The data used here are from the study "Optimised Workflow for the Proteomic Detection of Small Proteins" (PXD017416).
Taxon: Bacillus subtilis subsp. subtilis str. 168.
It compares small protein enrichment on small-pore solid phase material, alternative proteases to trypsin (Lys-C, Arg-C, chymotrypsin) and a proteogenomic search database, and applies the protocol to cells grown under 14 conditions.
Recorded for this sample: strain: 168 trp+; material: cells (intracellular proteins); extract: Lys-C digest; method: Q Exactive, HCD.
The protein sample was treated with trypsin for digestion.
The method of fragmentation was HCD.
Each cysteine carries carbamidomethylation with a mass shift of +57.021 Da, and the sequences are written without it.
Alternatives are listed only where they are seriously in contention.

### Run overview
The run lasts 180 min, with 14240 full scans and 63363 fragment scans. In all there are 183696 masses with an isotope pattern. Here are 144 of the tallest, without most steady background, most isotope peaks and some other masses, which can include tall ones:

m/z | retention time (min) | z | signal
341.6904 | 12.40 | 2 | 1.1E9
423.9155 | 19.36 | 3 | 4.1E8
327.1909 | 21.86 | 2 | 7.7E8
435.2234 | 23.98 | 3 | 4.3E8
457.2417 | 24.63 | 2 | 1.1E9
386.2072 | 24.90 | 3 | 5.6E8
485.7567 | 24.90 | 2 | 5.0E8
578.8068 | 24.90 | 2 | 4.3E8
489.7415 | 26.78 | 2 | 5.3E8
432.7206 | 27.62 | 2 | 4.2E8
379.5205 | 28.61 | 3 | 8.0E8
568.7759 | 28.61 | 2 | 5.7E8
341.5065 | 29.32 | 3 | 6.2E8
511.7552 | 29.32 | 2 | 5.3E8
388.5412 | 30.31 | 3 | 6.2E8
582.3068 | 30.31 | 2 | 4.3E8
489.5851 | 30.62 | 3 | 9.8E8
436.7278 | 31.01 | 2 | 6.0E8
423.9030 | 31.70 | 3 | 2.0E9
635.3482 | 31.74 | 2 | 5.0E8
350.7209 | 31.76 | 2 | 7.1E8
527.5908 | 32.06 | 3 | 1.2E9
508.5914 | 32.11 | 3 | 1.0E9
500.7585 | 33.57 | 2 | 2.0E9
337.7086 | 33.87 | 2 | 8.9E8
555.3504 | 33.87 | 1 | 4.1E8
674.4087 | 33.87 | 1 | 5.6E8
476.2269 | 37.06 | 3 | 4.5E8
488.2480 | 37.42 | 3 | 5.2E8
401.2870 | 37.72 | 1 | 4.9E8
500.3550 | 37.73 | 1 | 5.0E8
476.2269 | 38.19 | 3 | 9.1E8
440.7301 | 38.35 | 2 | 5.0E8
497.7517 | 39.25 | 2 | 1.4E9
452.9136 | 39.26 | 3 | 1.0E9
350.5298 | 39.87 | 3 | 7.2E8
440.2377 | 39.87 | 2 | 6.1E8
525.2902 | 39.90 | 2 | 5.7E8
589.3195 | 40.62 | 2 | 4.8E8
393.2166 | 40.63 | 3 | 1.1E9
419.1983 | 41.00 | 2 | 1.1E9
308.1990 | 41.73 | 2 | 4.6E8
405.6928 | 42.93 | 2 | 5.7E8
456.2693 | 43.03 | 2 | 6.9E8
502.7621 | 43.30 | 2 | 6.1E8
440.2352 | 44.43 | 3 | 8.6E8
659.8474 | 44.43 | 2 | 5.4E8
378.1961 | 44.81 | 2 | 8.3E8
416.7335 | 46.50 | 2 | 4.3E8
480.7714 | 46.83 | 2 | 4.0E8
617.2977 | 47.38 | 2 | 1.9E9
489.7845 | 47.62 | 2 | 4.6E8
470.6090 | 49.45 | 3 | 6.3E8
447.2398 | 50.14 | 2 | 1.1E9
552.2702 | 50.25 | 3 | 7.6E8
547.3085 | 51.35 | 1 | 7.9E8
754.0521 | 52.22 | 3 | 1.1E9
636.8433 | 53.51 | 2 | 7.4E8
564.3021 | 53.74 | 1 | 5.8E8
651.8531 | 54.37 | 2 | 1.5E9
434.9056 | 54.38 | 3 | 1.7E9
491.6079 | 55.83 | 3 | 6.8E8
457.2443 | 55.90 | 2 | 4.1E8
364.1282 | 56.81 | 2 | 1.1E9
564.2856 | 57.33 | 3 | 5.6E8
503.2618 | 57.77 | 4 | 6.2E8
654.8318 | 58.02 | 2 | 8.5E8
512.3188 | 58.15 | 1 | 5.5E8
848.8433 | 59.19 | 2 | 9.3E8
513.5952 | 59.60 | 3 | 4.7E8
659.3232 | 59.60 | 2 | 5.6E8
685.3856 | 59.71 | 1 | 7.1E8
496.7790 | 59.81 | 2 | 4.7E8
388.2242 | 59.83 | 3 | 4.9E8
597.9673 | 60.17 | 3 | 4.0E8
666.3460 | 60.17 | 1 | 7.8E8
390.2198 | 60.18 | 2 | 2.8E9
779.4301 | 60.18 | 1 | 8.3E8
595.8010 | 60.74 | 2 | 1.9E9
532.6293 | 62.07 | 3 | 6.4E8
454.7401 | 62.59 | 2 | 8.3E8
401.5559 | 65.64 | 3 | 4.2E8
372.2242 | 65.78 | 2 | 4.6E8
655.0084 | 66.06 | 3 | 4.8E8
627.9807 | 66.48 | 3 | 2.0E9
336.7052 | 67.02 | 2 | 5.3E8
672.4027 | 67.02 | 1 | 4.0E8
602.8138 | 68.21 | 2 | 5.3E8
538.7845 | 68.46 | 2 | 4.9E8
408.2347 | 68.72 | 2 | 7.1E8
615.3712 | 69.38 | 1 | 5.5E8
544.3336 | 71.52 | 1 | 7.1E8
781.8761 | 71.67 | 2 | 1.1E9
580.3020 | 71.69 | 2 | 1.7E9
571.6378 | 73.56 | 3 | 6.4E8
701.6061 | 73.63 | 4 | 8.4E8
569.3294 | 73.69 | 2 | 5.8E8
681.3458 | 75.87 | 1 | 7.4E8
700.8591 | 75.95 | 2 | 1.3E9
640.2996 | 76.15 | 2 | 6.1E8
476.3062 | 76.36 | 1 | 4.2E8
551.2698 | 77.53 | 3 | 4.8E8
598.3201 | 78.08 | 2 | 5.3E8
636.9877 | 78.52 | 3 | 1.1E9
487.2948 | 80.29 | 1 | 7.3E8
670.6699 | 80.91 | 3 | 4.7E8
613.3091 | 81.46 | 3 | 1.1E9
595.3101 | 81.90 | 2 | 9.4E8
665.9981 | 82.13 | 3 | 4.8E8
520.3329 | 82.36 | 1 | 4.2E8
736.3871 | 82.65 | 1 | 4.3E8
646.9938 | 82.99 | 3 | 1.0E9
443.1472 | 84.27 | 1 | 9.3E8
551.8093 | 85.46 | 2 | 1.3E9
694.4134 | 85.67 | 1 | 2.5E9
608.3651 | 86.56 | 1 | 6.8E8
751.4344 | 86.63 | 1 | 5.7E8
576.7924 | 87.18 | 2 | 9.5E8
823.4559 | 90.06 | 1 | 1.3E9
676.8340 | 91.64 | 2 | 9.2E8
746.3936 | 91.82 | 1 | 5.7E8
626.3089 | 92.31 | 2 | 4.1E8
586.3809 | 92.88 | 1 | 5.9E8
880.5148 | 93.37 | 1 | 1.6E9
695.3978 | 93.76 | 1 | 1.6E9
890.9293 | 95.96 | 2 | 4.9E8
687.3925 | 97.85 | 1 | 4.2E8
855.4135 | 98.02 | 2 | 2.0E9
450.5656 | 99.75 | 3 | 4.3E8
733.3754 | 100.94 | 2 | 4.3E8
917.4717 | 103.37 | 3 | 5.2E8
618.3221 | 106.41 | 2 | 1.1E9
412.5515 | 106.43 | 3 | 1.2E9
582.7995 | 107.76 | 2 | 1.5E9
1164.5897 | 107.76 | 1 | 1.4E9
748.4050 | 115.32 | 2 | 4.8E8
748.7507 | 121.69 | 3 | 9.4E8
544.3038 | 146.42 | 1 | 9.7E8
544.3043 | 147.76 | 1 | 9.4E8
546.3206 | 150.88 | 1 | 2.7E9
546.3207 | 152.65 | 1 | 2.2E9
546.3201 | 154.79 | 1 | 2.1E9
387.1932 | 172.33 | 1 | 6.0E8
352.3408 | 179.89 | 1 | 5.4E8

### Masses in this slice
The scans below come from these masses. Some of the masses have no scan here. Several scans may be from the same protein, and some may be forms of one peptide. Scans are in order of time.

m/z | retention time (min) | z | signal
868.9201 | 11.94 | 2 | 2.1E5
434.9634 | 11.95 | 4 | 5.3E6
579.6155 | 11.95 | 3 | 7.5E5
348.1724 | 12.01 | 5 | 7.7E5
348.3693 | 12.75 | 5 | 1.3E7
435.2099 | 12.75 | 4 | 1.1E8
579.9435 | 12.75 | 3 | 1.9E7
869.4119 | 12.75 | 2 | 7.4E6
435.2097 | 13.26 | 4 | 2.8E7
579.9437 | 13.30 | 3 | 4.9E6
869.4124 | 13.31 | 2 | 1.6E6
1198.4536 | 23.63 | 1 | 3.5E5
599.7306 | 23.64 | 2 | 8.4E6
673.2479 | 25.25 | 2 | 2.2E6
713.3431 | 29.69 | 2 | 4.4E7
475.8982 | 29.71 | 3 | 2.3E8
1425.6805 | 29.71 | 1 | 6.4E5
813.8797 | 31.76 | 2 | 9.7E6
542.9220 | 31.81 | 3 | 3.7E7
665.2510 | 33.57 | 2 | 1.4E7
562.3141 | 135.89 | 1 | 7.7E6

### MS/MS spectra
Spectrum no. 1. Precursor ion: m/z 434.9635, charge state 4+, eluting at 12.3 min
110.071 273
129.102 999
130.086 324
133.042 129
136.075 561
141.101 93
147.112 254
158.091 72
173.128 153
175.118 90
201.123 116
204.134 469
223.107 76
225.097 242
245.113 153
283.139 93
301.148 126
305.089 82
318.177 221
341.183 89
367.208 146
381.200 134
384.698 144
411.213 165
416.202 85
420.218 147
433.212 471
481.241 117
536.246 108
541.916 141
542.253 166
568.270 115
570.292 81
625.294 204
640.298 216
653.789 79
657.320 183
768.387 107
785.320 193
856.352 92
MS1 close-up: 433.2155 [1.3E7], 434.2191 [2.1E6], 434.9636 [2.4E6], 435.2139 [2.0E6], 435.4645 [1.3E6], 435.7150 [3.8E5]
Peaks accounted for: 147.112 -> y(1) +K, 204.134 -> y(2) +G, 318.177 -> y(3) +N, 481.241 -> y(4) +Y, 568.270 -> y(5) +S, 625.294 -> y(6) +G, 785.320 -> y(7) +C, 856.352 -> y(8) +A, 541.916 -> y(14)+++, 201.123 -> b(2) +LS, 129.102 -> y(1)-H2O, 130.086 -> y(1)-NH3, 301.148 -> y(3)-NH3, 173.128 -> a(2), 225.097 -> int SH, 305.089 -> int CGS, 381.200 -> int SHR, 110.071 -> imm(H), 133.042 -> imm(C(cam)), 136.075 -> imm(Y), 542.253 -> y(14)+++ M+1
Rank 1: LSHRVCKACGSYNGK
Conf.: 99%
Alternative assignments: none in contention

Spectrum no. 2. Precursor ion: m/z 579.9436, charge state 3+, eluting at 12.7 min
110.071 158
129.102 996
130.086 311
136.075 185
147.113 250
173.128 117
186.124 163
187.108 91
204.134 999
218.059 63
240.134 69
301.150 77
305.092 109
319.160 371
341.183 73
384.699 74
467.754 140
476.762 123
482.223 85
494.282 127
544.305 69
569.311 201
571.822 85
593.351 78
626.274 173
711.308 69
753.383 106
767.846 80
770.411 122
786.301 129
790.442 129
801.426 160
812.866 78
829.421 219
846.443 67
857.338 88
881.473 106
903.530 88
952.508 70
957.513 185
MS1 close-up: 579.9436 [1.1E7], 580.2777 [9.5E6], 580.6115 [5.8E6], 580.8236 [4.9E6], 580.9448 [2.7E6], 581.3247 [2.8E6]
Compared with scan 1, the neutral mass is about 0.98 Da heavier. The peaks in common include scan 1's y(1) and y(2). Shifted by that mass: scan 1's y(3) to 319.160, y(4) to 482.223, y(6) to 626.274, y(7) to 786.301, y(8) to 857.338.
Peaks accounted for: 147.113 -> y(1) +K, 204.134 -> y(2) +G, 319.160 -> y(3) +N[Deamidated], 482.223 -> y(4) +Y, 626.274 -> y(6) +GS, 786.301 -> y(7) +C, 857.338 -> y(8) +A, 812.866 -> y(14)++, 494.282 -> b(4), 593.351 -> b(5) +V, 753.383 -> b(6) +C, 881.473 -> b(7) +K, 952.508 -> b(8) +A, 476.762 -> b(8)++, 767.846 -> b(13)++, 129.102 -> y(1)-H2O, 130.086 -> y(1)-NH3, 186.124 -> y(2)-H2O, 187.108 -> y(2)-NH3, 301.150 -> y(3)-H2O, 467.754 -> b(8)-H2O++, 173.128 -> a(2), 218.059 -> int CG, 305.092 -> int CGS, 110.071 -> imm(H), 136.075 -> imm(Y)
Rank 1: LSHRVCKACGSYN[Deamidated]GK
Conf.: 99%
Alternative assignments: none in contention

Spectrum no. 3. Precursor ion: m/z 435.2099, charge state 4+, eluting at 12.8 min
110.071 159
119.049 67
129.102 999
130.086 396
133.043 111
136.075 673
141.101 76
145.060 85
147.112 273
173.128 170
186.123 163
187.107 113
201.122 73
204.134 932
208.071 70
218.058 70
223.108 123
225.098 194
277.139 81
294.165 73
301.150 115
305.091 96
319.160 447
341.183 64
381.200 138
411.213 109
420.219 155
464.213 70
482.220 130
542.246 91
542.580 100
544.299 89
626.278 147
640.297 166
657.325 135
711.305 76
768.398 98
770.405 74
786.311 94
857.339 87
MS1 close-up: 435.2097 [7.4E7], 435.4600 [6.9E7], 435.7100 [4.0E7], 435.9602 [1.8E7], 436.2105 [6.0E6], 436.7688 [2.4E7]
Same neutral mass as scan 2, in a different charge state and at about the same time. Recurring here: scan 2's y(1), y(2), y(3), y(4), y(6), y(7) and y(8).
Peaks accounted for: 147.112 -> y(1) +K, 204.134 -> y(2) +G, 319.160 -> y(3) +N[Deamidated], 482.220 -> y(4) +Y, 626.278 -> y(6) +GS, 786.311 -> y(7) +C, 857.339 -> y(8) +A, 542.246 -> y(14)+++, 201.122 -> b(2) +LS, 129.102 -> y(1)-H2O, 130.086 -> y(1)-NH3, 186.123 -> y(2)-H2O, 187.107 -> y(2)-NH3, 301.150 -> y(3)-H2O, 464.213 -> y(4)-H2O, 173.128 -> a(2), 145.060 -> int GS, 218.058 -> int CG, 225.098 -> int SH, 294.165 -> int HR, 305.091 -> int CGS, 381.200 -> int SHR, 544.299 -> int RVCK, 110.071 -> imm(H), 133.043 -> imm(C(cam)), 136.075 -> imm(Y), 542.580 -> y(14)+++ M+1
Rank 1: LSHRVCKACGSYN[Deamidated]GK
Conf.: 99%
Alternative assignments: none in contention

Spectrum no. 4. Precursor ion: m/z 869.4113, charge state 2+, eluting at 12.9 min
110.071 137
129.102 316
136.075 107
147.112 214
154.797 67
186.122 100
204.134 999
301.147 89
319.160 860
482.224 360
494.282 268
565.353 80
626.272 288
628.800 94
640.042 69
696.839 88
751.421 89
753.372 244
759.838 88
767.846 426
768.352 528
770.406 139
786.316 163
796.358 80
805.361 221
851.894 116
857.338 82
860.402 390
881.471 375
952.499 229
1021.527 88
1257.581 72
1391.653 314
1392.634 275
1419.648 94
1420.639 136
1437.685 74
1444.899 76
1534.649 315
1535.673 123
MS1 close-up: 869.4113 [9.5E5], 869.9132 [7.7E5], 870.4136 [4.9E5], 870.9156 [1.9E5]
The same neutral mass as scan 2, at another charge and at about the same time. Recurring here: scan 2's b(13)++, y(1), y(2), y(3), y(4), y(6), y(7) and y(8).
Peaks accounted for: 147.112 -> y(1) +K, 204.134 -> y(2) +G, 319.160 -> y(3) +N[Deamidated], 482.224 -> y(4) +Y, 626.272 -> y(6) +GS, 786.316 -> y(7) +C, 857.338 -> y(8) +A, 494.282 -> b(4), 753.372 -> b(6) +VC, 881.471 -> b(7) +K, 952.499 -> b(8) +A, 628.800 -> b(11)++ +CGS, 1419.648 -> b(12) +Y, 767.846 -> b(13)++ +N[Deamidated], 796.358 -> b(14)++ +G, 129.102 -> y(1)-H2O, 186.122 -> y(2)-H2O, 301.147 -> y(3)-H2O, 1391.653 -> a(12), 860.402 -> parent-H2O++, 110.071 -> imm(H), 136.075 -> imm(Y), 768.352 -> b(13)++ M+1
Rank 1: LSHRVCKACGSYN[Deamidated]GK
Conf.: 99%
Alternative assignments: none in contention

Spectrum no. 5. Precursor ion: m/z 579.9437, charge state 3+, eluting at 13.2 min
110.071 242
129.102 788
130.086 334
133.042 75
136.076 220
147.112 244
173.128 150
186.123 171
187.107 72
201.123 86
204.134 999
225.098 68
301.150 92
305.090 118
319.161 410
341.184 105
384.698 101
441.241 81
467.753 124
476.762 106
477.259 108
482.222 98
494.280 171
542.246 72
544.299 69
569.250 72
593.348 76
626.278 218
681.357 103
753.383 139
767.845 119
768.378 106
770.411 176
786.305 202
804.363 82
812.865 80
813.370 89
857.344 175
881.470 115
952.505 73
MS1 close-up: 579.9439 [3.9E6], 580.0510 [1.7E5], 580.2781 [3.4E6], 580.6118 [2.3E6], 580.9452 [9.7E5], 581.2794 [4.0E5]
Same precursor as scan 2. Recurring here: that scan's y(1), y(2), y(3), y(4), y(6), y(7), y(8) and y(14)++.
Peaks accounted for: 147.112 -> y(1) +K, 204.134 -> y(2) +G, 319.161 -> y(3) +N[Deamidated], 482.222 -> y(4) +Y, 569.250 -> y(5) +S, 626.278 -> y(6) +G, 786.305 -> y(7) +C, 857.344 -> y(8) +A, 812.865 -> y(14)++, 542.246 -> y(14)+++, 201.123 -> b(2) +LS, 494.280 -> b(4) +HR, 593.348 -> b(5) +V, 753.383 -> b(6) +C, 881.470 -> b(7) +K, 441.241 -> b(7)++, 952.505 -> b(8) +A, 476.762 -> b(8)++, 767.845 -> b(13)++, 129.102 -> y(1)-H2O, 130.086 -> y(1)-NH3, 186.123 -> y(2)-H2O, 187.107 -> y(2)-NH3, 301.150 -> y(3)-H2O, 804.363 -> y(14)-NH3++, 477.259 -> b(4)-NH3, 467.753 -> b(8)-H2O++, 173.128 -> a(2), 225.098 -> int SH, 305.090 -> int CGS, 544.299 -> int RVCK, 110.071 -> imm(H), 133.042 -> imm(C(cam)), 136.076 -> imm(Y), 813.370 -> y(14)++ M+1
Rank 1: LSHRVCKACGSYN[Deamidated]GK
Conf.: 99%
Alternative assignments: none in contention

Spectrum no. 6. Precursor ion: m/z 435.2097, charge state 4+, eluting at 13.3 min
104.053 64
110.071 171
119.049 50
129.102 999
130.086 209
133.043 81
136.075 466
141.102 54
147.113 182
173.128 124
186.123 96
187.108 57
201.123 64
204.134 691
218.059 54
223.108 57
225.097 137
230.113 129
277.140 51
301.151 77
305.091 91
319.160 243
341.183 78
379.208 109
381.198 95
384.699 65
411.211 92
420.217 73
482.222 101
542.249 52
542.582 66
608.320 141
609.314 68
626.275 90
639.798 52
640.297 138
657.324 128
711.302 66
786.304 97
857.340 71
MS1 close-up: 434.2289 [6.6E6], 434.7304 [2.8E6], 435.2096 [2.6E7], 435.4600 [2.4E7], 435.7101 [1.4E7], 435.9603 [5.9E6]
The same neutral mass as scan 5, in a different charge state and at about the same time. Shared peaks include scan 5's y(1), y(2), y(3), y(4), y(6), y(7), y(8) and y(14)+++.
Peaks accounted for: 147.113 -> y(1) +K, 204.134 -> y(2) +G, 319.160 -> y(3) +N[Deamidated], 482.222 -> y(4) +Y, 626.275 -> y(6) +GS, 786.304 -> y(7) +C, 857.340 -> y(8) +A, 542.249 -> y(14)+++, 201.123 -> b(2) +LS, 129.102 -> y(1)-H2O, 130.086 -> y(1)-NH3, 186.123 -> y(2)-H2O, 187.108 -> y(2)-NH3, 301.151 -> y(3)-H2O, 173.128 -> a(2), 218.059 -> int CG, 225.097 -> int SH, 305.091 -> int CGS, 381.198 -> int SHR, 110.071 -> imm(H), 133.043 -> imm(C(cam)), 136.075 -> imm(Y), 542.582 -> y(14)+++ M+1
Rank 1: LSHRVCKACGSYN[Deamidated]GK
Conf.: 99%
Alternative assignments: none in contention

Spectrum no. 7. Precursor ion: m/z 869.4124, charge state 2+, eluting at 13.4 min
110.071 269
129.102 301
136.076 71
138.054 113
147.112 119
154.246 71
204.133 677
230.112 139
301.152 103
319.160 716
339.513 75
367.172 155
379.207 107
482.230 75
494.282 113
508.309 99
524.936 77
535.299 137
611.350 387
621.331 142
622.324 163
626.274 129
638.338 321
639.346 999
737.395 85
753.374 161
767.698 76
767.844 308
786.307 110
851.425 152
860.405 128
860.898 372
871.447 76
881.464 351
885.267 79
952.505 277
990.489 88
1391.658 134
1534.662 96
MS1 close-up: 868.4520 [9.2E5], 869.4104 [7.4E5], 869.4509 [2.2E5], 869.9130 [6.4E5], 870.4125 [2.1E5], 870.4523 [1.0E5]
The same neutral mass as scan 3, at another charge. The peaks in common include scan 3's y(1), y(2), y(3), y(4), y(6) and y(7).
Peaks accounted for: 147.112 -> y(1) +K, 204.133 -> y(2) +G, 319.160 -> y(3) +N[Deamidated], 482.230 -> y(4) +Y, 626.274 -> y(6) +GS, 786.307 -> y(7) +C, 494.282 -> b(4), 753.374 -> b(6) +VC, 881.464 -> b(7) +K, 952.505 -> b(8) +A, 1534.662 -> b(13), 767.844 -> b(13)++, 129.102 -> y(1)-H2O, 860.405 -> parent-H2O++, 860.898 -> parent-NH3++, 110.071 -> imm(H), 136.076 -> imm(Y)
Rank 1: LSHRVCKACGSYN[Deamidated]GK
Conf.: 99%
Alternative assignments: none in contention

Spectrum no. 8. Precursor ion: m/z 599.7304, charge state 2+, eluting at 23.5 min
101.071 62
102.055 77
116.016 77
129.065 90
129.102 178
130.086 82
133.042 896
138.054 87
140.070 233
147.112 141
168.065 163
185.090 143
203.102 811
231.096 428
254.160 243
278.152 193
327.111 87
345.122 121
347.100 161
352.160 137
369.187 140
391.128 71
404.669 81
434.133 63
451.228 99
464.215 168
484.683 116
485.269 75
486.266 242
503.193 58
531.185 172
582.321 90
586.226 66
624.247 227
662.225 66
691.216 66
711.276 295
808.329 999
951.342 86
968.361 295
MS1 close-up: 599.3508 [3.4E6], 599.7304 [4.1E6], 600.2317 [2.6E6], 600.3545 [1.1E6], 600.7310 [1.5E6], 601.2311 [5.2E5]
Peaks accounted for: 147.112 -> y(1) +K, 278.152 -> y(2) +M, 464.215 -> y(4) +GE, 624.247 -> y(5) +C, 711.276 -> y(6) +S, 808.329 -> y(7) +P, 404.669 -> y(7)++, 968.361 -> y(8) +C, 484.683 -> y(8)++, 231.096 -> b(2) +TE, 391.128 -> b(3) +C, 129.102 -> y(1)-H2O, 130.086 -> y(1)-NH3, 203.102 -> a(2), 185.090 -> int PS, 327.111 -> int CPS-H2O, 345.122 -> int CPS, 347.100 -> int CGE, 434.133 -> int SCGE, 531.185 -> int PSCGE, 662.225 -> int PSCGEM, 102.055 -> imm(E), 133.042 -> imm(C(cam))
Rank 1: TECPSCGEMK
Conf.: 99%
Alternative assignments: none in contention

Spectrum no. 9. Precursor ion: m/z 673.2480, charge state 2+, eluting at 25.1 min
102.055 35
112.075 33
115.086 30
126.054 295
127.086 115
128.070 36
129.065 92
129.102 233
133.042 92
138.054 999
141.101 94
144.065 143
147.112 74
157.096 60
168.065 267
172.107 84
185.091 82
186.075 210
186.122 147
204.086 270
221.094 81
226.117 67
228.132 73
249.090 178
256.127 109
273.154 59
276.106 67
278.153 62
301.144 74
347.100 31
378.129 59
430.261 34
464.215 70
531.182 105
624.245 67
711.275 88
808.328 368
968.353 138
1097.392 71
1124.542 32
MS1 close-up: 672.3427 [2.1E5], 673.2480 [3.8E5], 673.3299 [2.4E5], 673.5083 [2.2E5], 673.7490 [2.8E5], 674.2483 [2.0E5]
Relative to scan 8, this peptide measures about 147.04 Da heavier. Shared peaks include that scan's y(1), y(2), y(4), y(5), y(6), y(7) and y(8). Moved by the same mass: scan 8's b(2) to 378.129 (b(3) here).
Peaks accounted for: 147.112 -> y(1) +K, 278.153 -> y(2) +M, 464.215 -> y(4) +GE, 624.245 -> y(5) +C, 711.275 -> y(6) +S, 808.328 -> y(7) +P, 968.353 -> y(8) +C, 1097.392 -> y(9) +E, 249.090 -> b(2) +M[Oxidation]T, 378.129 -> b(3) +E, 129.102 -> y(1)-H2O, 185.091 -> b(2)-CH4SO, 221.094 -> a(2), 347.100 -> int CGE, 531.182 -> int PSCGE, 102.055 -> imm(E), 133.042 -> imm(C(cam))
Rank 1: M[Oxidation]TECPSCGEMK
Conf.: 99%
Alternative assignments: none in contention

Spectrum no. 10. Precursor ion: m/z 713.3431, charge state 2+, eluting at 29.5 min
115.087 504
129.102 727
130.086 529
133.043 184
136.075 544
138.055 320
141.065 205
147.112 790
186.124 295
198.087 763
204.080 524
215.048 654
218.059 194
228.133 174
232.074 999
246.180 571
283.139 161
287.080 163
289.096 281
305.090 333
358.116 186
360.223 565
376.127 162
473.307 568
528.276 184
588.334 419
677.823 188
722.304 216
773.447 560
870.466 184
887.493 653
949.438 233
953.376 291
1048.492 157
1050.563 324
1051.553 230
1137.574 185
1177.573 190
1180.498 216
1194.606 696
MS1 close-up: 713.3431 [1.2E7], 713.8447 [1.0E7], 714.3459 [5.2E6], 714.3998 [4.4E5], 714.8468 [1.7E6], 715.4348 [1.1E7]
Peaks accounted for: 147.112 -> y(1) +K, 246.180 -> y(2) +V, 360.223 -> y(3) +N, 473.307 -> y(4) +I, 588.334 -> y(5) +D, 773.447 -> y(7) +GK, 887.493 -> y(8) +N, 1050.563 -> y(9) +Y, 1194.606 -> y(11) +GS, 677.823 -> y(12)++ +C, 232.074 -> b(2) +AC, 289.096 -> b(3) +G, 376.127 -> b(4) +S, 953.376 -> b(9), 1180.498 -> b(11) +IN, 129.102 -> y(1)-H2O, 130.086 -> y(1)-NH3, 870.466 -> y(8)-NH3, 1177.573 -> y(11)-NH3, 358.116 -> b(4)-H2O, 204.080 -> a(2), 186.124 -> int GK, 218.059 -> int CG, 228.133 -> int IN, 287.080 -> int CGS-H2O, 305.090 -> int CGS, 133.043 -> imm(C(cam)), 136.075 -> imm(Y)
Rank 1: ACGSYNGKDINVK
Conf.: 99%
Alternative assignments: none in contention

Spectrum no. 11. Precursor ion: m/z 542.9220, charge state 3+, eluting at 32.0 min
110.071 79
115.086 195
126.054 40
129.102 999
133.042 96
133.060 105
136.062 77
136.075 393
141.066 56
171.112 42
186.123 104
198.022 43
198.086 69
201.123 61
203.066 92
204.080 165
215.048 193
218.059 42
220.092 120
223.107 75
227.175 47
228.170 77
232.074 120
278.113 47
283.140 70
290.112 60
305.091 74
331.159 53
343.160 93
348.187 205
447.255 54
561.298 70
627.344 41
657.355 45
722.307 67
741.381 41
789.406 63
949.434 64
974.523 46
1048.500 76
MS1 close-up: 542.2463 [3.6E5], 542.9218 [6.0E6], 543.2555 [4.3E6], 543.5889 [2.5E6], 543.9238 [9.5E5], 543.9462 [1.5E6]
Relative to scan 10, this peptide measures about 201.07 Da heavier. Shared peaks include scan 10's b(2). Moved by the same mass: that scan's y(1) to 348.187 (y(3) here), y(2) to 447.255 (y(4) here), y(3) to 561.298 (y(5) here), y(5) to 789.406 (y(7) here), y(7) to 974.523 (y(9) here).
Peaks accounted for: 133.060 -> y(1) +N, 220.092 -> y(2) +S, 348.187 -> y(3) +K, 447.255 -> y(4) +V, 561.298 -> y(5) +N, 789.406 -> y(7) +DI, 974.523 -> y(9) +GK, 232.074 -> b(2) +AC, 203.066 -> y(2)-NH3, 331.159 -> y(3)-NH3, 657.355 -> y(6)-NH3, 204.080 -> a(2), 305.091 -> int CGS, 343.160 -> int DIN, 133.042 -> imm(C(cam)), 136.075 -> imm(Y)
Rank 1: ACGSYNGKDINVKSN
Conf.: 99%
Alternative assignments: none in contention

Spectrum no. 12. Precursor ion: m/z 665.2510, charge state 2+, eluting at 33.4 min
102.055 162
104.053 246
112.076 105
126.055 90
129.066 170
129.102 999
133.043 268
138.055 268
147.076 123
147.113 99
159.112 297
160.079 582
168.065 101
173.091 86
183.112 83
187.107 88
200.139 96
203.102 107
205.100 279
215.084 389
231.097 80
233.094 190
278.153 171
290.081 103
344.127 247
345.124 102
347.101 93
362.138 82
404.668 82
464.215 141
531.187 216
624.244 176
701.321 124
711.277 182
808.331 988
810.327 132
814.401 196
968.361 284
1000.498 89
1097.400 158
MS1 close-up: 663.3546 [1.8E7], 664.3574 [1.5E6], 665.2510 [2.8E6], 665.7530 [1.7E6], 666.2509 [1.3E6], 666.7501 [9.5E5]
Against scan 9, this peptide measures about 15.99 Da lighter. Recurring here: that scan's y(1), y(2), y(4), y(5), y(6), y(7), y(8) and y(9). Shifted by that mass: that scan's b(2) to 233.094, b(3) to 362.138.
Peaks accounted for: 147.113 -> y(1) +K, 278.153 -> y(2) +M, 464.215 -> y(4) +GE, 624.244 -> y(5) +C, 711.277 -> y(6) +S, 808.331 -> y(7) +P, 404.668 -> y(7)++, 968.361 -> y(8) +C, 1097.400 -> y(9) +E, 233.094 -> b(2) +MT, 362.138 -> b(3) +E, 129.102 -> y(1)-H2O, 215.084 -> b(2)-H2O, 344.127 -> b(3)-H2O, 205.100 -> a(2), 203.102 -> int TE-CO, 231.097 -> int TE, 290.081 -> int EC, 345.124 -> int CPS, 347.101 -> int CGE, 531.187 -> int PSCGE, 102.055 -> imm(E), 104.053 -> imm(M), 133.043 -> imm(C(cam))
Rank 1: MTECPSCGEMK
Conf.: 99%
Alternative assignments: none in contention

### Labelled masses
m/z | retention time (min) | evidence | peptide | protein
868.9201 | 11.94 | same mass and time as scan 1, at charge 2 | LSHRVCKACGSYNGK | rpmF
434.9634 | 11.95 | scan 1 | LSHRVCKACGSYNGK | rpmF
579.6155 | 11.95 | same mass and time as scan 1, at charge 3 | LSHRVCKACGSYNGK | rpmF
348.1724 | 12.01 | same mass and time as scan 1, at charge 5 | LSHRVCKACGSYNGK | rpmF
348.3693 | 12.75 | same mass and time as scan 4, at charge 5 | LSHRVCKACGSYN[Deamidated]GK | rpmF
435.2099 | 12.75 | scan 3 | LSHRVCKACGSYN[Deamidated]GK | rpmF
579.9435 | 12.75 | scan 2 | LSHRVCKACGSYN[Deamidated]GK | rpmF
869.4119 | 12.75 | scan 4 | LSHRVCKACGSYN[Deamidated]GK | rpmF
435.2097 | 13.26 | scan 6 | LSHRVCKACGSYN[Deamidated]GK | rpmF
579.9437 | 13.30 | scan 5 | LSHRVCKACGSYN[Deamidated]GK | rpmF
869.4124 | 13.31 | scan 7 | LSHRVCKACGSYN[Deamidated]GK | rpmF
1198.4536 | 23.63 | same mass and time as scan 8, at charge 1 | TECPSCGEMK | rpmF
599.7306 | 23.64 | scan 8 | TECPSCGEMK | rpmF
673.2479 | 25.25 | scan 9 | M[Oxidation]TECPSCGEMK | rpmF
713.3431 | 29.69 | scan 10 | ACGSYNGKDINVK | rpmF
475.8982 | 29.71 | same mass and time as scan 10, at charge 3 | ACGSYNGKDINVK | rpmF
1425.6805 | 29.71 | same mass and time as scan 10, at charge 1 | ACGSYNGKDINVK | rpmF
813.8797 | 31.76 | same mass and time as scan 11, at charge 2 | ACGSYNGKDINVKSN | rpmF
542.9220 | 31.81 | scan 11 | ACGSYNGKDINVKSN | rpmF
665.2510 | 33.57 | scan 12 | MTECPSCGEMK | rpmF
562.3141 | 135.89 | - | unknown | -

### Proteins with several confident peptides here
- Scans 1, 2, 3, 4, 5, 6, 7, 8, 9, 10, 11 and 12: 5 peptides of Large ribosomal subunit protein bL32 (rpmF, O34687). These scans cover residues 27-59 of its 59 residues.